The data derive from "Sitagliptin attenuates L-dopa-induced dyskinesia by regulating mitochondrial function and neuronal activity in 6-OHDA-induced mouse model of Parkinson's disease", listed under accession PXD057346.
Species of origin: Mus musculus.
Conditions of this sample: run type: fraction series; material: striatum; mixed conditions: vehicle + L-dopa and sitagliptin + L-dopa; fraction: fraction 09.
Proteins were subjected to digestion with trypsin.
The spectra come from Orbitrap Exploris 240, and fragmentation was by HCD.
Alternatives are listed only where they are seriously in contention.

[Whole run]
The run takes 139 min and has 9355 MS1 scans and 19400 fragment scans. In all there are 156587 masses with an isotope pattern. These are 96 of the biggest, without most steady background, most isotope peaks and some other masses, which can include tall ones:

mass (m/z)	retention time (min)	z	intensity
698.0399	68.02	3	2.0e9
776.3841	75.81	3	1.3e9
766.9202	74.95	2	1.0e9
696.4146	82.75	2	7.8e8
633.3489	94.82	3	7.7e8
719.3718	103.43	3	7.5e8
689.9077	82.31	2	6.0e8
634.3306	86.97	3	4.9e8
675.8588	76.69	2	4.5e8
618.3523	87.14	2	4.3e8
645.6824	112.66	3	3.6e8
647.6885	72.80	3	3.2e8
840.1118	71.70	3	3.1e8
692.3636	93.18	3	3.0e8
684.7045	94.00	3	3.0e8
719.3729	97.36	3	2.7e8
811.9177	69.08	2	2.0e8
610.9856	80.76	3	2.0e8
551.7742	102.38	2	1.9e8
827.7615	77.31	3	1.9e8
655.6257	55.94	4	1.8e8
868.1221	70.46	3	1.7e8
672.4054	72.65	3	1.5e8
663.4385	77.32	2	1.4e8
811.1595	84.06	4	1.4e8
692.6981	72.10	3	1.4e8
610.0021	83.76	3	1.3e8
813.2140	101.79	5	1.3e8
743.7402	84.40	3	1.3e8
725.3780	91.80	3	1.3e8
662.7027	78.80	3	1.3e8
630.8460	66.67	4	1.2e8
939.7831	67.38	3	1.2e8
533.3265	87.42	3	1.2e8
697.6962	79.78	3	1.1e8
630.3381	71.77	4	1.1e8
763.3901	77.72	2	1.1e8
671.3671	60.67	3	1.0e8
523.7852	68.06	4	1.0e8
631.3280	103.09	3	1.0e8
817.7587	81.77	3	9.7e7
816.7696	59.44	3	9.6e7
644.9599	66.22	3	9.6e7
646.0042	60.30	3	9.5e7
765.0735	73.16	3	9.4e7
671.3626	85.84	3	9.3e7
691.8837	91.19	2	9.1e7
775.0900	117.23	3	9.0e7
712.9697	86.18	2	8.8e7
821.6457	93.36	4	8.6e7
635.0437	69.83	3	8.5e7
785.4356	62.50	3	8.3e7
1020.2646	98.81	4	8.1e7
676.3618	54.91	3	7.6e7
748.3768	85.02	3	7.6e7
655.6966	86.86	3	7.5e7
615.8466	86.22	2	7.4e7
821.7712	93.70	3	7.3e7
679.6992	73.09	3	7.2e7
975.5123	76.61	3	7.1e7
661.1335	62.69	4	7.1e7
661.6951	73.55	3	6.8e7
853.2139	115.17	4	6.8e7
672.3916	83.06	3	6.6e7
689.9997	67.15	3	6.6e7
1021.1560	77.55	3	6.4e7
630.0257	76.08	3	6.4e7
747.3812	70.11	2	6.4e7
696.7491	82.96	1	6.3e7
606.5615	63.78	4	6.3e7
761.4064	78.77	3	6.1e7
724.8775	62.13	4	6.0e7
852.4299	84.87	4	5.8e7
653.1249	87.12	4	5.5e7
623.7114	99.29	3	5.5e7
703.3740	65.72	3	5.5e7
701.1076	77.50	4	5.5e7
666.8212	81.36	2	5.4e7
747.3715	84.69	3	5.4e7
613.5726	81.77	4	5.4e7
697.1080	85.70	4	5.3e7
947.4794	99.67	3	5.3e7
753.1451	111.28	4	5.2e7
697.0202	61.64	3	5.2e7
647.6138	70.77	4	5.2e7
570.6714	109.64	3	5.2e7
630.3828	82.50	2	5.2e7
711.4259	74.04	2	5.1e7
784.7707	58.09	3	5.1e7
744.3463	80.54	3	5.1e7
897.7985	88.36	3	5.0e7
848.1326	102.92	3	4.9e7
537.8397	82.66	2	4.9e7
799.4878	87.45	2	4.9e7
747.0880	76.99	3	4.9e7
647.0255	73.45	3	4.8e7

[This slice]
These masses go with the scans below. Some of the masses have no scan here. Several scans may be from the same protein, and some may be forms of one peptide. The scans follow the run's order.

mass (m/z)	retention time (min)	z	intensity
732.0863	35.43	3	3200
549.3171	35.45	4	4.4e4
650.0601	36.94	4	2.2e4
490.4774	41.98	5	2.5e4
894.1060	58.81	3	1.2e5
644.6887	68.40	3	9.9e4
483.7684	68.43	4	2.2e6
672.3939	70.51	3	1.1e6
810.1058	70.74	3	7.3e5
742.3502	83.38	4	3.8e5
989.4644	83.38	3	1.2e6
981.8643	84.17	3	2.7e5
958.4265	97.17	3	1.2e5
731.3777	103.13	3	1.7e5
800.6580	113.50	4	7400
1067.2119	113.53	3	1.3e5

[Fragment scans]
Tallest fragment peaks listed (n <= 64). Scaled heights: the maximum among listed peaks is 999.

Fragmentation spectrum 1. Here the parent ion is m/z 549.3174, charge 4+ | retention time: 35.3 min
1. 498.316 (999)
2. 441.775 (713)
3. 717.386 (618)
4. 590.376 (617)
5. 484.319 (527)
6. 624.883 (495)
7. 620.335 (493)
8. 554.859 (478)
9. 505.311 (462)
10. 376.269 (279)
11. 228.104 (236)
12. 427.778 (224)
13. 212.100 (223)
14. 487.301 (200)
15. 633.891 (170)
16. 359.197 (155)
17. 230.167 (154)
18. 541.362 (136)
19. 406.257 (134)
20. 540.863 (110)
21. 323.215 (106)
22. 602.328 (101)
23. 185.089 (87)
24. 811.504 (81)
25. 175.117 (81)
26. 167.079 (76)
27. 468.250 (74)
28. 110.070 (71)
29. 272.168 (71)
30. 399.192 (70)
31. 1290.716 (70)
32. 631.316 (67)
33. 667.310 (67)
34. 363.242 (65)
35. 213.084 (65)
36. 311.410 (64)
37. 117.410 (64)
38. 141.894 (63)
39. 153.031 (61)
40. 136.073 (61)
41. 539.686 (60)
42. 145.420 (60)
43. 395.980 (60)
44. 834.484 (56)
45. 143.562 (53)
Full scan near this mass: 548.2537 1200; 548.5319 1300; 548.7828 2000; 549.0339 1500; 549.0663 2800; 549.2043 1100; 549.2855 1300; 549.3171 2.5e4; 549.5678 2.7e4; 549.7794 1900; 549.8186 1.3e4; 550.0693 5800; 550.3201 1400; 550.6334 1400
Potential peptides:
- (tmt)-K(tmt)HSAILASPNPDEK(tmt) (high, 99%)
From: Syntaxin-1A (Stx1a, O35526)
Marked peaks: 376.269 y1+, 505.311 y2+, 620.335 y3+, 717.386 y4+, 359.197 y4++, 811.504 b3+, 406.257 b3++, 441.775 b4++, 498.316 b5++, 554.859 b6++, 590.376 b7++, 633.891 b8++, 487.301 y2-H2O+, 602.328 y3-H2O+, 624.883 b8-H2O++, 167.079 internal SP-H2O, 185.089 internal SP, 212.100 internal PN, 213.084 internal PD, 110.070 imm. H, 230.167 cleaved tag

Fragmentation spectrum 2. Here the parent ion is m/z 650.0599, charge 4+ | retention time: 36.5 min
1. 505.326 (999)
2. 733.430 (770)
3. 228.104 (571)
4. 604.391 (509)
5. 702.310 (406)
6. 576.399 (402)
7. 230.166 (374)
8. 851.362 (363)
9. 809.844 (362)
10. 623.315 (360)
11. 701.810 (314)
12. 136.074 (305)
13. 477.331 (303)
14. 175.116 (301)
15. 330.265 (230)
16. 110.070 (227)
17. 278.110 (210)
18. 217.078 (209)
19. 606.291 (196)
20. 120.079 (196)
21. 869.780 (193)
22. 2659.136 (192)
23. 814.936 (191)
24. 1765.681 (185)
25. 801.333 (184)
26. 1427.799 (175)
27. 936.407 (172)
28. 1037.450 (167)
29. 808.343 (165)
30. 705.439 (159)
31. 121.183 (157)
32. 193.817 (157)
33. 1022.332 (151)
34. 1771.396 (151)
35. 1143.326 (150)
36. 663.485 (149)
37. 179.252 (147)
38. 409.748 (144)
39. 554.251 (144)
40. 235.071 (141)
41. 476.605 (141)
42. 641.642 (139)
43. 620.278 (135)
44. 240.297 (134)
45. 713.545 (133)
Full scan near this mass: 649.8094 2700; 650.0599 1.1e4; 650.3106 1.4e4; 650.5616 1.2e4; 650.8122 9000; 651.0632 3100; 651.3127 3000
Potential peptides:
- K(tmt)FVEVM(ox)SEYNATQSDYRER (medium, 70%)
- (tmt)-KFVEVM(ox)SEYNATQSDYRER (very low, 20%)
The doubt is over which residue is modified.
From: Syntaxin-1A (Stx1a, O35526)
Marked peaks for the first candidate: 175.116 y1+, 623.315 y4+, 620.278 y10++, 701.810 y11++, 809.844 y13++, 505.326 b2+, 604.391 b3+, 733.430 b4+, 606.291 y4-NH3+, 808.343 y6-NH3+, 936.407 y7-NH3+, 1037.450 y8-NH3+, 554.251 y9-H2O++, 801.333 y13-NH3++, 330.265 a1+, 477.331 a2+, 576.399 a3+, 705.439 a4+, 217.078 internal SE, 235.071 internal M(ox)S, 278.110 internal YN, 120.079 imm. F, 136.074 imm. Y, 230.166 cleaved tag, 702.310 y11++ M+1

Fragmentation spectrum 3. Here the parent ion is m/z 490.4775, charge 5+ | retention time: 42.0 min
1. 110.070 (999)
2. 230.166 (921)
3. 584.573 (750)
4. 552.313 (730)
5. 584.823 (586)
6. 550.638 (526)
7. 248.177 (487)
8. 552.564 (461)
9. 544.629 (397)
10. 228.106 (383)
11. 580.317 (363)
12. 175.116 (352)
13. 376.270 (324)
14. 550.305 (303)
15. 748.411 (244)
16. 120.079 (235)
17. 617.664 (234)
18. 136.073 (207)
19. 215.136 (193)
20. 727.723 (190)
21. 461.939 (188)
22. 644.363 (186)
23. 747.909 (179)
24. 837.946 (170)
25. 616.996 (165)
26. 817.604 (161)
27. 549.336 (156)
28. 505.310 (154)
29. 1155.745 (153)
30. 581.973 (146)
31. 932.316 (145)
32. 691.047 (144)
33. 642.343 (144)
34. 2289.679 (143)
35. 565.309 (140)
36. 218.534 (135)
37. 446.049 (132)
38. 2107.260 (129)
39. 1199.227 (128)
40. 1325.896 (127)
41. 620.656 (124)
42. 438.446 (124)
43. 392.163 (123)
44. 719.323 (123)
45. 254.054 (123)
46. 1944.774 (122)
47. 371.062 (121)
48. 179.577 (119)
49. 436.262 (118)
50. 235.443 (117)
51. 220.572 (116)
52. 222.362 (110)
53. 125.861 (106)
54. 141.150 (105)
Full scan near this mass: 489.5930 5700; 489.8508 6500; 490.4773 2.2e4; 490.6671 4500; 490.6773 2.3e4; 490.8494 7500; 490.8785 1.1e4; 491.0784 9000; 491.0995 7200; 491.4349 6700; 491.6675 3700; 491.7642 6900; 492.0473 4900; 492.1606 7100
Potential peptides: not identified

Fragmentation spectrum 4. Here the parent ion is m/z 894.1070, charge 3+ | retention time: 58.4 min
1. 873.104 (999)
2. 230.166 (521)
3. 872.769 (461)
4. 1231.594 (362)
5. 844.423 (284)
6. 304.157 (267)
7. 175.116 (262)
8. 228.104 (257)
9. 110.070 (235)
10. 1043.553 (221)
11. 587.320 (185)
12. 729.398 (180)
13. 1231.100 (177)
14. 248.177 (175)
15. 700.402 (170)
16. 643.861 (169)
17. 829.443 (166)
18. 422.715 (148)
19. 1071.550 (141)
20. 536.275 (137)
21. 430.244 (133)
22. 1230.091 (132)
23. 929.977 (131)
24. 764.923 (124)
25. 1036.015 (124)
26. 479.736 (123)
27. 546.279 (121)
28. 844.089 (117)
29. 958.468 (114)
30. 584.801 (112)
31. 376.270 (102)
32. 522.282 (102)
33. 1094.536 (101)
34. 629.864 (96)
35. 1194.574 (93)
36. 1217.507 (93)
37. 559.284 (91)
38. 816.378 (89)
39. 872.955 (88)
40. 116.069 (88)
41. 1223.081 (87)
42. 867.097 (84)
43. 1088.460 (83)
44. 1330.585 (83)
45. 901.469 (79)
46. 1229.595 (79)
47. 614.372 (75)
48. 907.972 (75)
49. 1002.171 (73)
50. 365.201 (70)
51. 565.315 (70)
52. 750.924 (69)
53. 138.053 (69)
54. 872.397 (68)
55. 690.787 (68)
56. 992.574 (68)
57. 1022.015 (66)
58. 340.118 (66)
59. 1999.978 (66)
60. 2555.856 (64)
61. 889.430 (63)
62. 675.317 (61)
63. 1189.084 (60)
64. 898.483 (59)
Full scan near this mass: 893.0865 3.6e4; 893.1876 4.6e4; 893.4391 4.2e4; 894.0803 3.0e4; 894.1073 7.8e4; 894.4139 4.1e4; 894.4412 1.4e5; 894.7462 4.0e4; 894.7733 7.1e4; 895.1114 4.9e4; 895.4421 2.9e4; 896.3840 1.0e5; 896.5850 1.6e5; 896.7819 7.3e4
Potential peptides:
- (tmt)-AEEQEK(tmt)LLEESNM(ox)ELEER (high, 99%)
From: Kinesin-like protein KIF3A (Kif3a, P28741)
Marked peaks: 175.116 y1+, 304.157 y2+, 546.279 y4+, 675.317 y5+, 430.244 b2+, 559.284 b3+, 816.378 b5+, 587.320 b6++, 643.861 b7++, 700.402 b8++, 764.923 b9++, 829.443 b10++, 872.955 b11++, 929.977 b12++, 1189.084 b16++, 872.397 y7-CH4SO+, 1217.507 y10-CH4SO+, 1330.585 y11-CH4SO+, 872.769 precursor-CH4SO+++, 230.166 cleaved tag, 873.104 precursor-CH4SO+++ M+1

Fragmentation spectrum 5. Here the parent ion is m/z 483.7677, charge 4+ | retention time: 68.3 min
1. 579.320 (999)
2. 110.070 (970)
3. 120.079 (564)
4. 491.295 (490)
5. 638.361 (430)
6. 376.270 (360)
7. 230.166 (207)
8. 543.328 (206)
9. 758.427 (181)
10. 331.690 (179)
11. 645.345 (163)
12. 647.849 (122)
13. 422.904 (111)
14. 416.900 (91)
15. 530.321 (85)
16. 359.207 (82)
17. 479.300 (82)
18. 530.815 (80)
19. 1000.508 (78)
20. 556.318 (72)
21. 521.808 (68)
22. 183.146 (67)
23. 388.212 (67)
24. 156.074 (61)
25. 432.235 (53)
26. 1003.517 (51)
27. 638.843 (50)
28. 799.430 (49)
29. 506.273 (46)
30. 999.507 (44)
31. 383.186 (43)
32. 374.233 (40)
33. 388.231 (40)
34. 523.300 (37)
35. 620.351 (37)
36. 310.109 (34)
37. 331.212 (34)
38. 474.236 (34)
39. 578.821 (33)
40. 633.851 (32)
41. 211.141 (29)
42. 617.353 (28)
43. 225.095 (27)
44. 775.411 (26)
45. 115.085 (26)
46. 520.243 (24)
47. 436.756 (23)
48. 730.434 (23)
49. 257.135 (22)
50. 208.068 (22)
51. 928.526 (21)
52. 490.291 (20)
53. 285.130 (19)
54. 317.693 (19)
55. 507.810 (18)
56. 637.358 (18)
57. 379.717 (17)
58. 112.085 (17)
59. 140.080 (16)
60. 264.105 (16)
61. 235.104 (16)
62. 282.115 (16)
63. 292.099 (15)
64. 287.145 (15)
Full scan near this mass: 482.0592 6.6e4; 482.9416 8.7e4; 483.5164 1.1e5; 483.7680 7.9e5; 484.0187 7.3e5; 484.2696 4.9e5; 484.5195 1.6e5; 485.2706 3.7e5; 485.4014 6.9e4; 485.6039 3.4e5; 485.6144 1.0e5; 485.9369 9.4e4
Potential peptides:
- (tmt)-EFRLPIGN(deam)HFDK(tmt) (high, 99%)
From: NADH dehydrogenase [ubiquinone] 1 alpha subcomplex assembly factor 4 (Ndufaf4, Q9D1H6)
Marked peaks: 376.270 y1+, 491.295 y2+, 638.361 y3+, 775.411 y4+, 388.212 y4++, 474.236 y6++, 359.207 b1+, 506.273 b2+, 331.690 b3++, 388.231 b4++, 436.756 b5++, 521.808 b7++, 579.320 b8++, 647.849 b9++, 432.235 b9+++, 620.351 y3-H2O+, 645.345 b3-NH3+, 758.427 b4-NH3+, 379.717 b4-NH3++, 638.843 b9-H2O++, 331.212 a1+, 183.146 internal LP-CO, 211.141 internal LP, 257.135 internal HF-CO, 285.130 internal HF, 310.109 internal GN(deam)H, 383.186 internal PIGN(deam), 520.243 internal PIGN(deam)H, 110.070 imm. H, 112.085 imm. R-NH3, 120.079 imm. F, 230.166 cleaved tag

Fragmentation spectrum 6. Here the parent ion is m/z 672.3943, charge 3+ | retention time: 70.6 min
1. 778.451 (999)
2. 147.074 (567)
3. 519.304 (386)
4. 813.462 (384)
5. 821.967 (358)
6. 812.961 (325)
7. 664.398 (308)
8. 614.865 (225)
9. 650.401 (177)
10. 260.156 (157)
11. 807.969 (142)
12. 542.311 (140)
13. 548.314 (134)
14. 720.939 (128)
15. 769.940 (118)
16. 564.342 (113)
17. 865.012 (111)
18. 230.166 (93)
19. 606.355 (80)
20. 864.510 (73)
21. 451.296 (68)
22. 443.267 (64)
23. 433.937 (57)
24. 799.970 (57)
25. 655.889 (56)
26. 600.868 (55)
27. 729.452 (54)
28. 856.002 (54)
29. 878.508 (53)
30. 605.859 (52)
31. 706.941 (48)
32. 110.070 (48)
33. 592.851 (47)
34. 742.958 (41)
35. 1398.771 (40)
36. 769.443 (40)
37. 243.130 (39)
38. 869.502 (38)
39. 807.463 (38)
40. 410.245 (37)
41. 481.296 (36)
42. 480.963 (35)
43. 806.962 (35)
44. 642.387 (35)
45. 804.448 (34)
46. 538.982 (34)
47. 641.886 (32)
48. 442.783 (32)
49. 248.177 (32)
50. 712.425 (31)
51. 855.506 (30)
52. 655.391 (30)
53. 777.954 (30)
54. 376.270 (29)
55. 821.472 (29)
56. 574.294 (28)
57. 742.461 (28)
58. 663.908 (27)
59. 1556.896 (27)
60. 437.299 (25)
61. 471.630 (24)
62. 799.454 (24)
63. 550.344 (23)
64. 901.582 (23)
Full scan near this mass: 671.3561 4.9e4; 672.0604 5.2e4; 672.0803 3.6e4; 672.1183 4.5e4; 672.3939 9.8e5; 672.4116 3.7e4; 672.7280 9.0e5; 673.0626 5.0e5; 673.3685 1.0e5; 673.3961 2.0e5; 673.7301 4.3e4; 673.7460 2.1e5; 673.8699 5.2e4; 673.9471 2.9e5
Potential peptides:
- (tmt)-RSAK(tmt)PETVIDSLLQ (high, 99%)
From: Kinesin-like protein KIF3A (Kif3a, P28741)
Marked peaks: 147.074 y1+, 260.156 y2+, 901.582 b4+, 451.296 b4++, 564.342 b6++, 614.865 b7++, 664.398 b8++, 720.939 b9++, 778.451 b10++, 821.967 b11++, 878.508 b12++, 243.130 y2-NH3+, 442.783 b4-NH3++, 605.859 b7-H2O++, 606.355 b7-NH3++, 655.391 b8-H2O++, 655.889 b8-NH3++, 712.425 b9-NH3++, 769.940 b10-NH3++, 812.961 b11-H2O++, 869.502 b12-H2O++, 230.166 cleaved tag, 813.462 b11-H2O++ M+1

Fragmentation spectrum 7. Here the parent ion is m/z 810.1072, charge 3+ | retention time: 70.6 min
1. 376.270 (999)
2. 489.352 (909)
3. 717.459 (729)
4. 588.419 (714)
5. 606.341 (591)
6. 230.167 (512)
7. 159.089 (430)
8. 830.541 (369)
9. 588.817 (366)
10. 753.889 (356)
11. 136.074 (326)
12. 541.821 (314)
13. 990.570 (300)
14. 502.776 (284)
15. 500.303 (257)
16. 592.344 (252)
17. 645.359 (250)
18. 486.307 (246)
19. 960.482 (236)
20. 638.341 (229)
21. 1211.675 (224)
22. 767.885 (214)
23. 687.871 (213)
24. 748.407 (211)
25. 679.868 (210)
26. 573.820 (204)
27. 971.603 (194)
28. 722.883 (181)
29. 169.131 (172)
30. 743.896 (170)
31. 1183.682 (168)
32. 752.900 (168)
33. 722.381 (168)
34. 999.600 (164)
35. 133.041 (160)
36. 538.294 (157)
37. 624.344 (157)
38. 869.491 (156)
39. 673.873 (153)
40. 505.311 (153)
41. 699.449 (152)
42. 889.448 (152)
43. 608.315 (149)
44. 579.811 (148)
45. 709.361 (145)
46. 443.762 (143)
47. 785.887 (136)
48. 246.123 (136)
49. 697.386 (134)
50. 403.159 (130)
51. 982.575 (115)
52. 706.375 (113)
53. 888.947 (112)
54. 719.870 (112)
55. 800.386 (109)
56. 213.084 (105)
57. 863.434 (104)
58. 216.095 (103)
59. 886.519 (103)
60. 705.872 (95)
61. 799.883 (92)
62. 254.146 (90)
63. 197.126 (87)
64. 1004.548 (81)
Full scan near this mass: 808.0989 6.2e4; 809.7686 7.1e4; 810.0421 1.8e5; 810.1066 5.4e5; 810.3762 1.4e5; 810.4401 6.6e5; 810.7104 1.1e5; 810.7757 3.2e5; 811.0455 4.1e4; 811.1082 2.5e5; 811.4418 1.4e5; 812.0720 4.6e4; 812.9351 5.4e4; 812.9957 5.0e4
Potential peptides:
- (tmt)-LRQTTGLM(ox)EYC(cam)LEVIK(tmt) (high, 99%)
From: E3 ubiquitin-protein ligase TRIM9 (Trim9, Q8C7M3)
Marked peaks: 376.270 y1+, 489.352 y2+, 588.419 y3+, 717.459 y4+, 830.541 y5+, 990.570 y6+, 886.519 b6+, 443.762 b6++, 999.600 b7+, 500.303 b7++, 573.820 b8++, 638.341 b9++, 719.870 b10++, 799.883 b11++, 699.449 y4-H2O+, 869.491 b6-NH3+, 982.575 b7-NH3+, 1211.675 b9-CH4SO+, 971.603 a7+, 403.159 internal C(cam)LE, 133.041 imm. C(cam), 136.074 imm. Y, 230.167 cleaved tag, 800.386 b11++ M+1

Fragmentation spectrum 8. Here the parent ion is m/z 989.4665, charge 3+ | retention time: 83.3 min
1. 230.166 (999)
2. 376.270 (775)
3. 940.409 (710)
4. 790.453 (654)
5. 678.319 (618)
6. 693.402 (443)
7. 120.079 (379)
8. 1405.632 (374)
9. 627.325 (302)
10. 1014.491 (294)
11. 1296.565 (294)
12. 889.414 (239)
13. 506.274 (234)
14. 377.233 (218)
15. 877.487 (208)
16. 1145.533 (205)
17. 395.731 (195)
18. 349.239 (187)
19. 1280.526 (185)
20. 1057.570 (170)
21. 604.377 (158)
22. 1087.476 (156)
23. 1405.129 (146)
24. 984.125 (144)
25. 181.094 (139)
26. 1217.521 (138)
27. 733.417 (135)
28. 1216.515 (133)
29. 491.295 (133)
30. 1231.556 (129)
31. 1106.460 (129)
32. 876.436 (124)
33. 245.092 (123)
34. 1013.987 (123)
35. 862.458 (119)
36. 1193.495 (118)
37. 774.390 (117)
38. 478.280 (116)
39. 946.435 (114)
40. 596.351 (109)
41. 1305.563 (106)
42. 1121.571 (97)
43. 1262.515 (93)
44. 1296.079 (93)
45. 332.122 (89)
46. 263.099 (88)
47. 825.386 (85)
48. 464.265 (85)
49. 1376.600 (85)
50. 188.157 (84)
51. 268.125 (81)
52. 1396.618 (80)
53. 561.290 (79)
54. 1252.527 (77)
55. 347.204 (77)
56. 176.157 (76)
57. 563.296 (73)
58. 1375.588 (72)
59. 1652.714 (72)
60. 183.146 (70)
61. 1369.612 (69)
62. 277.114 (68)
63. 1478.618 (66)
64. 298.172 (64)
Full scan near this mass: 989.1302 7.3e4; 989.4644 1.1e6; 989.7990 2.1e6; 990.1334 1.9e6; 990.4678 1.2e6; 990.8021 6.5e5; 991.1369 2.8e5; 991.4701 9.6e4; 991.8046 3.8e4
Potential peptides:
- (tmt)-FEGDFDFESANAQFNREELDK(tmt) (high, 99%)
From: Protein LSM14 homolog B (Lsm14b, Q8CGC4)
Marked peaks: 376.270 y1+, 491.295 y2+, 604.377 y3+, 733.417 y4+, 862.458 y5+, 1013.987 y15++, 377.233 b1+, 506.274 b2+, 563.296 b3+, 678.319 b4+, 825.386 b5+, 940.409 b6+, 1087.476 b7+, 1216.515 b8+, 349.239 a1+, 478.280 a2+, 120.079 imm. F, 230.166 cleaved tag, 1014.491 y15++ M+1, 1217.521 b8+ M+1

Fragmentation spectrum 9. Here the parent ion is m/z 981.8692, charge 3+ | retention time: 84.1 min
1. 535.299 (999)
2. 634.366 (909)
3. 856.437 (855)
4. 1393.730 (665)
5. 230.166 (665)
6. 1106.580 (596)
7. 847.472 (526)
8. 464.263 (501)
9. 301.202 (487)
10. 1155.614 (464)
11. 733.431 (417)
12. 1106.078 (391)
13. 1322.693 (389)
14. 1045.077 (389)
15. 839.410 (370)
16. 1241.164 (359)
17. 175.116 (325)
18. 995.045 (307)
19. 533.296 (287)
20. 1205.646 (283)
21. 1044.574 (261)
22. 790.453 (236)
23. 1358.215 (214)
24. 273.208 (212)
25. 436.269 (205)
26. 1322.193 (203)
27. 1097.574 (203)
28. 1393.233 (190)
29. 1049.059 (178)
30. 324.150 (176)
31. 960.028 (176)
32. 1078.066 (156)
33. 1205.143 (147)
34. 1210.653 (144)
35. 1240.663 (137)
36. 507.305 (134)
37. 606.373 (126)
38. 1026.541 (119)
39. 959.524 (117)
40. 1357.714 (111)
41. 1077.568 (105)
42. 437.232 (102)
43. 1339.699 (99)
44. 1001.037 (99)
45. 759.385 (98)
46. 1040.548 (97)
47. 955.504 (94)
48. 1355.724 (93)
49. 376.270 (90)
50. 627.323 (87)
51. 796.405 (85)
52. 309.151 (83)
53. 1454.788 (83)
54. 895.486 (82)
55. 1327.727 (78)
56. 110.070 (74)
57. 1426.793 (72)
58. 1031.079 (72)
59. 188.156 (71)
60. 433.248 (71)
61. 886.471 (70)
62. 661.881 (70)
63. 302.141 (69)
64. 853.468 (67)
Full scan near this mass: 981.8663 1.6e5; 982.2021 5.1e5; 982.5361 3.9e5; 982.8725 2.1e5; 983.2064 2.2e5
Potential peptides:
- (tmt)-AYAVVGGPPGGPPVRELAAVPPELTGSR (high, 99%)
From: Segment polarity protein dishevelled homolog DVL-1 (Dvl1, P51141)
Marked peaks: 175.116 y1+, 533.296 y5+, 759.385 y7+, 856.437 y8+, 955.504 y9+, 1026.541 y10+, 1097.574 y11+, 1210.653 y12+, 1339.699 y13+, 1049.059 y21++, 1077.568 y22++, 1106.078 y23++, 1205.143 y25++, 1240.663 y26++, 1322.193 y27++, 301.202 b1+, 464.263 b2+, 535.299 b3+, 634.366 b4+, 733.431 b5+, 790.453 b6+, 847.472 b7+, 1155.614 b11+, 959.524 b18++, 995.045 b19++, 1044.574 b20++, 302.141 y3-NH3+, 839.410 y8-NH3+, 886.471 y17-NH3++, 1040.548 y21-NH3++, 273.208 a1+, 436.269 a2+, 507.305 a3+, 606.373 a4+, 309.151 internal GGPP, 324.150 internal PPE, 437.232 internal PPEL, 230.166 cleaved tag, 960.028 b18++ M+1, 1045.077 b20++ M+1, 1078.066 y22++ M+1, 1106.580 y23++ M+1, 1205.646 y25++ M+1, 1241.164 y26++ M+1, 1322.693 y27++ M+1

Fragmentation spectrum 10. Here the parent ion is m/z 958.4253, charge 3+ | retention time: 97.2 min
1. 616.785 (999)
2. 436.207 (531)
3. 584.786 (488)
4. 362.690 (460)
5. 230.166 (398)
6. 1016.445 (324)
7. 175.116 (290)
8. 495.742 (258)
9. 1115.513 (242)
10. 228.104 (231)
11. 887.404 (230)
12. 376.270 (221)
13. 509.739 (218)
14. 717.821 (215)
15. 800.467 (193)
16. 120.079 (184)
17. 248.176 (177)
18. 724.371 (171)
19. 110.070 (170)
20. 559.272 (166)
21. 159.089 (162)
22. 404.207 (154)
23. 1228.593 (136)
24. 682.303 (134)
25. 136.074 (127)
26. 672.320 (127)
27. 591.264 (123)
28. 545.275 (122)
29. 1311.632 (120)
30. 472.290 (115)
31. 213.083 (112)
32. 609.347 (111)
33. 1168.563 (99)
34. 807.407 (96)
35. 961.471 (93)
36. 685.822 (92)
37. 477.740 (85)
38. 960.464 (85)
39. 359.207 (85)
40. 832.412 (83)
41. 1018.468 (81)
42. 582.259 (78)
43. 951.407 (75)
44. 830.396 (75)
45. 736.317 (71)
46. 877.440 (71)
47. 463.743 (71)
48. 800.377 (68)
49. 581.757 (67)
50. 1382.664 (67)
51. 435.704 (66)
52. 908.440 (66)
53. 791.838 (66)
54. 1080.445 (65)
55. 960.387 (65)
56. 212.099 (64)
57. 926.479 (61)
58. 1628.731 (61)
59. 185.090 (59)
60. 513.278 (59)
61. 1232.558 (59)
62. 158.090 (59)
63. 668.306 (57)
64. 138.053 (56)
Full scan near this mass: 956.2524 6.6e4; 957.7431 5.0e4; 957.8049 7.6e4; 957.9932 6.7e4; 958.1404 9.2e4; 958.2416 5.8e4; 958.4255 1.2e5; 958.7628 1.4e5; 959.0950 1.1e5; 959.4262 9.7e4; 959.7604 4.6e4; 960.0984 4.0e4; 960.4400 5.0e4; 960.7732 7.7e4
Potential peptides:
- (tmt)-ELHDMFMDMAMLVESQGEM(ox)IDR (fairly high, 85%)
From: Syntaxin-1A (Stx1a, O35526)
Marked peaks: 175.116 y1+, 736.317 y6+, 951.407 y8+, 1080.445 y9+, 359.207 b1+, 472.290 b2+, 609.347 b3+, 724.371 b4+, 362.690 b4++, 158.090 y1-NH3+, 672.320 y6-CH4SO+, 800.377 y7-CH4SO+, 887.404 y8-CH4SO+, 1016.445 y9-CH4SO+, 1228.593 y11-CH4SO+, 1115.513 b7-H2O+, 110.070 imm. H, 120.079 imm. F, 230.166 cleaved tag

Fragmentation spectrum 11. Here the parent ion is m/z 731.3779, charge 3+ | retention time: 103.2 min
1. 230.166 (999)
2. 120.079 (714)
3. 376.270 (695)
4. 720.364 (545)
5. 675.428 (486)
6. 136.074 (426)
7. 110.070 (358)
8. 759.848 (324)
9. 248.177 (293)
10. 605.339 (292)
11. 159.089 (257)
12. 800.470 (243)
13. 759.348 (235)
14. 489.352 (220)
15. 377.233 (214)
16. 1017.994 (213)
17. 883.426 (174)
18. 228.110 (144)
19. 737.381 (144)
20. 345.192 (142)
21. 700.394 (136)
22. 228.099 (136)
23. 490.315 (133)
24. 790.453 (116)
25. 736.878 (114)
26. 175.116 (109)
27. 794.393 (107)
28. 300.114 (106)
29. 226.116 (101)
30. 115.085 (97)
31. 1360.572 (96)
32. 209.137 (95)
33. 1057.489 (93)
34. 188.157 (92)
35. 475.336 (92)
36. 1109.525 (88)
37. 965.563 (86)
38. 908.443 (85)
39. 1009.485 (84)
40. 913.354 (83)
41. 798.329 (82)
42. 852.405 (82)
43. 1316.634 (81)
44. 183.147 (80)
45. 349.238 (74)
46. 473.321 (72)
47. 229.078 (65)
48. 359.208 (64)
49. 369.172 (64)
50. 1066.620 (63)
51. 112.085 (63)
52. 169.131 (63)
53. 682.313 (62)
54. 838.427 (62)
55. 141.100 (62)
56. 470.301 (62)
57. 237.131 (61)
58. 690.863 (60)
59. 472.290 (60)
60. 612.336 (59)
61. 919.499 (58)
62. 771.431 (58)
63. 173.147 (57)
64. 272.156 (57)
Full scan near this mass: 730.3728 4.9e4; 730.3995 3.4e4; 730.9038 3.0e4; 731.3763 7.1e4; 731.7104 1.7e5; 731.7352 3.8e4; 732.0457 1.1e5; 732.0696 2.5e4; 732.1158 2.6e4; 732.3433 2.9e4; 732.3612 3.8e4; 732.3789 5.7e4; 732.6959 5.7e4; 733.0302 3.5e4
Potential peptides:
- (tmt)-FLDDYSRFEDWLK(tmt) (high, 99%)
From: Nesprin-2 (Syne2, Q6ZWQ0)
Marked peaks: 376.270 y1+, 489.352 y2+, 675.428 y3+, 790.453 y4+, 919.499 y5+, 736.878 y9++, 794.393 y10++, 908.443 y12++, 377.233 b1+, 490.315 b2+, 605.339 b3+, 720.364 b4+, 883.426 b5+, 759.348 b10++, 1109.525 b7-NH3+, 349.238 a1+, 112.085 imm. R-NH3, 120.079 imm. F, 136.074 imm. Y, 159.089 imm. W, 230.166 cleaved tag, 737.381 y9++ M+1, 759.848 b10++ M+1

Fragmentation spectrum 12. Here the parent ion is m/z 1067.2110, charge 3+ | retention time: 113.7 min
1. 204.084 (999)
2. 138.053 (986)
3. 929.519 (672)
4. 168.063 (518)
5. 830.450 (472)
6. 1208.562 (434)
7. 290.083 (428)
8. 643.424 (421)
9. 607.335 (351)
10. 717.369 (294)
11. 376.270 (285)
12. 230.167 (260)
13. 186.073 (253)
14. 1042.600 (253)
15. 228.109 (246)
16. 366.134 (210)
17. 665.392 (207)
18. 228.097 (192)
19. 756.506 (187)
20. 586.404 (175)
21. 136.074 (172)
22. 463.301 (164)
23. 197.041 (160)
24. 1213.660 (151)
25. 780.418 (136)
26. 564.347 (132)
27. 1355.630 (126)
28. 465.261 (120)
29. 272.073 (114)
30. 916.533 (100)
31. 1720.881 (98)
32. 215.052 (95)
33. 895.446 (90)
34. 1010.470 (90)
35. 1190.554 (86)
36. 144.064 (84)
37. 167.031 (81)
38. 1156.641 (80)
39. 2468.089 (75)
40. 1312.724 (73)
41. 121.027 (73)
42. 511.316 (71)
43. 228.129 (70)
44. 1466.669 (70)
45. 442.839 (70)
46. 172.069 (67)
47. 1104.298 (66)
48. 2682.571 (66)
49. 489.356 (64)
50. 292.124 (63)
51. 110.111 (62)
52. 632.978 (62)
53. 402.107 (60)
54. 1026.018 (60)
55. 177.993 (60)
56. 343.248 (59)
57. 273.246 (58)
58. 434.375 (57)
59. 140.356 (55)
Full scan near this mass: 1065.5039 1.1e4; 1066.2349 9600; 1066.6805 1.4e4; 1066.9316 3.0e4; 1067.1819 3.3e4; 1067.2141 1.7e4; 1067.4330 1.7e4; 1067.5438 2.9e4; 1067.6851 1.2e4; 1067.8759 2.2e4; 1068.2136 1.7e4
Potential peptides:
- (tmt)-LMNELVINGVQIYQFPTDDDTTSK(tmt) (high, 99%)
From: Septin-10 (Septin10, Q8C650)
Marked peaks: 376.270 y1+, 463.301 y2+, 564.347 y3+, 665.392 y4+, 780.418 y5+, 895.446 y6+, 1010.470 y7+, 1208.562 y9+, 1355.630 y10+, 343.248 b1+, 717.369 b4+, 830.450 b5+, 929.519 b6+, 1042.600 b7+, 1156.641 b8+, 1213.660 b9+, 1312.724 b10+, 1190.554 y9-H2O+, 1466.669 y11-NH3+, 136.074 imm. Y, 230.167 cleaved tag

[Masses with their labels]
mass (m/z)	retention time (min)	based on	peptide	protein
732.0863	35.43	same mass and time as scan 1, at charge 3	(tmt)-K(tmt)HSAILASPNPDEK(tmt)	Stx1a
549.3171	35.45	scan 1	(tmt)-K(tmt)HSAILASPNPDEK(tmt)	Stx1a
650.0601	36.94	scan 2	K(tmt)FVEVM(ox)SEYNATQSDYRER (site uncertain)	Stx1a
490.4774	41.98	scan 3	not assigned	-
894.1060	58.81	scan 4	(tmt)-AEEQEK(tmt)LLEESNM(ox)ELEER	Kif3a
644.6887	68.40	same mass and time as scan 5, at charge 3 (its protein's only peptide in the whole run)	(tmt)-EFRLPIGN(deam)HFDK(tmt)	Ndufaf4 (rests on one peptide)
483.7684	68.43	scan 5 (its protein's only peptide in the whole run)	(tmt)-EFRLPIGN(deam)HFDK(tmt)	Ndufaf4 (rests on one peptide)
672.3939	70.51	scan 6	(tmt)-RSAK(tmt)PETVIDSLLQ	Kif3a
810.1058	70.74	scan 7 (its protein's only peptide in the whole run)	(tmt)-LRQTTGLM(ox)EYC(cam)LEVIK(tmt)	Trim9 (rests on one peptide)
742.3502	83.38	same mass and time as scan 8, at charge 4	(tmt)-FEGDFDFESANAQFNREELDK(tmt)	Lsm14b
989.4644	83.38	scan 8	(tmt)-FEGDFDFESANAQFNREELDK(tmt)	Lsm14b
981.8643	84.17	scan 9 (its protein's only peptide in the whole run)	(tmt)-AYAVVGGPPGGPPVRELAAVPPELTGSR	Dvl1 (rests on one peptide)
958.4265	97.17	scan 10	(tmt)-ELHDMFMDMAMLVESQGEM(ox)IDR	Stx1a
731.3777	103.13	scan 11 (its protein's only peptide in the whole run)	(tmt)-FLDDYSRFEDWLK(tmt)	Syne2 (rests on one peptide)
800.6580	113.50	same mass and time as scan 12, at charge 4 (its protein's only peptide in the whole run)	(tmt)-LMNELVINGVQIYQFPTDDDTTSK(tmt)	Septin10 (rests on one peptide)
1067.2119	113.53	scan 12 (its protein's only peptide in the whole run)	(tmt)-LMNELVINGVQIYQFPTDDDTTSK(tmt)	Septin10 (rests on one peptide)

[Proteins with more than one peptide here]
- Scans 1, 2 and 10: 3 peptides of Syntaxin-1A (Stx1a, O35526). These scans cover residues 57-70, 126-144 and 211-232 of its 288 residues.
- Scans 4 and 6: 2 peptides of Kinesin-like protein KIF3A (Kif3a, P28741). These scans cover residues 492-509 and 688-701 of its 701 residues.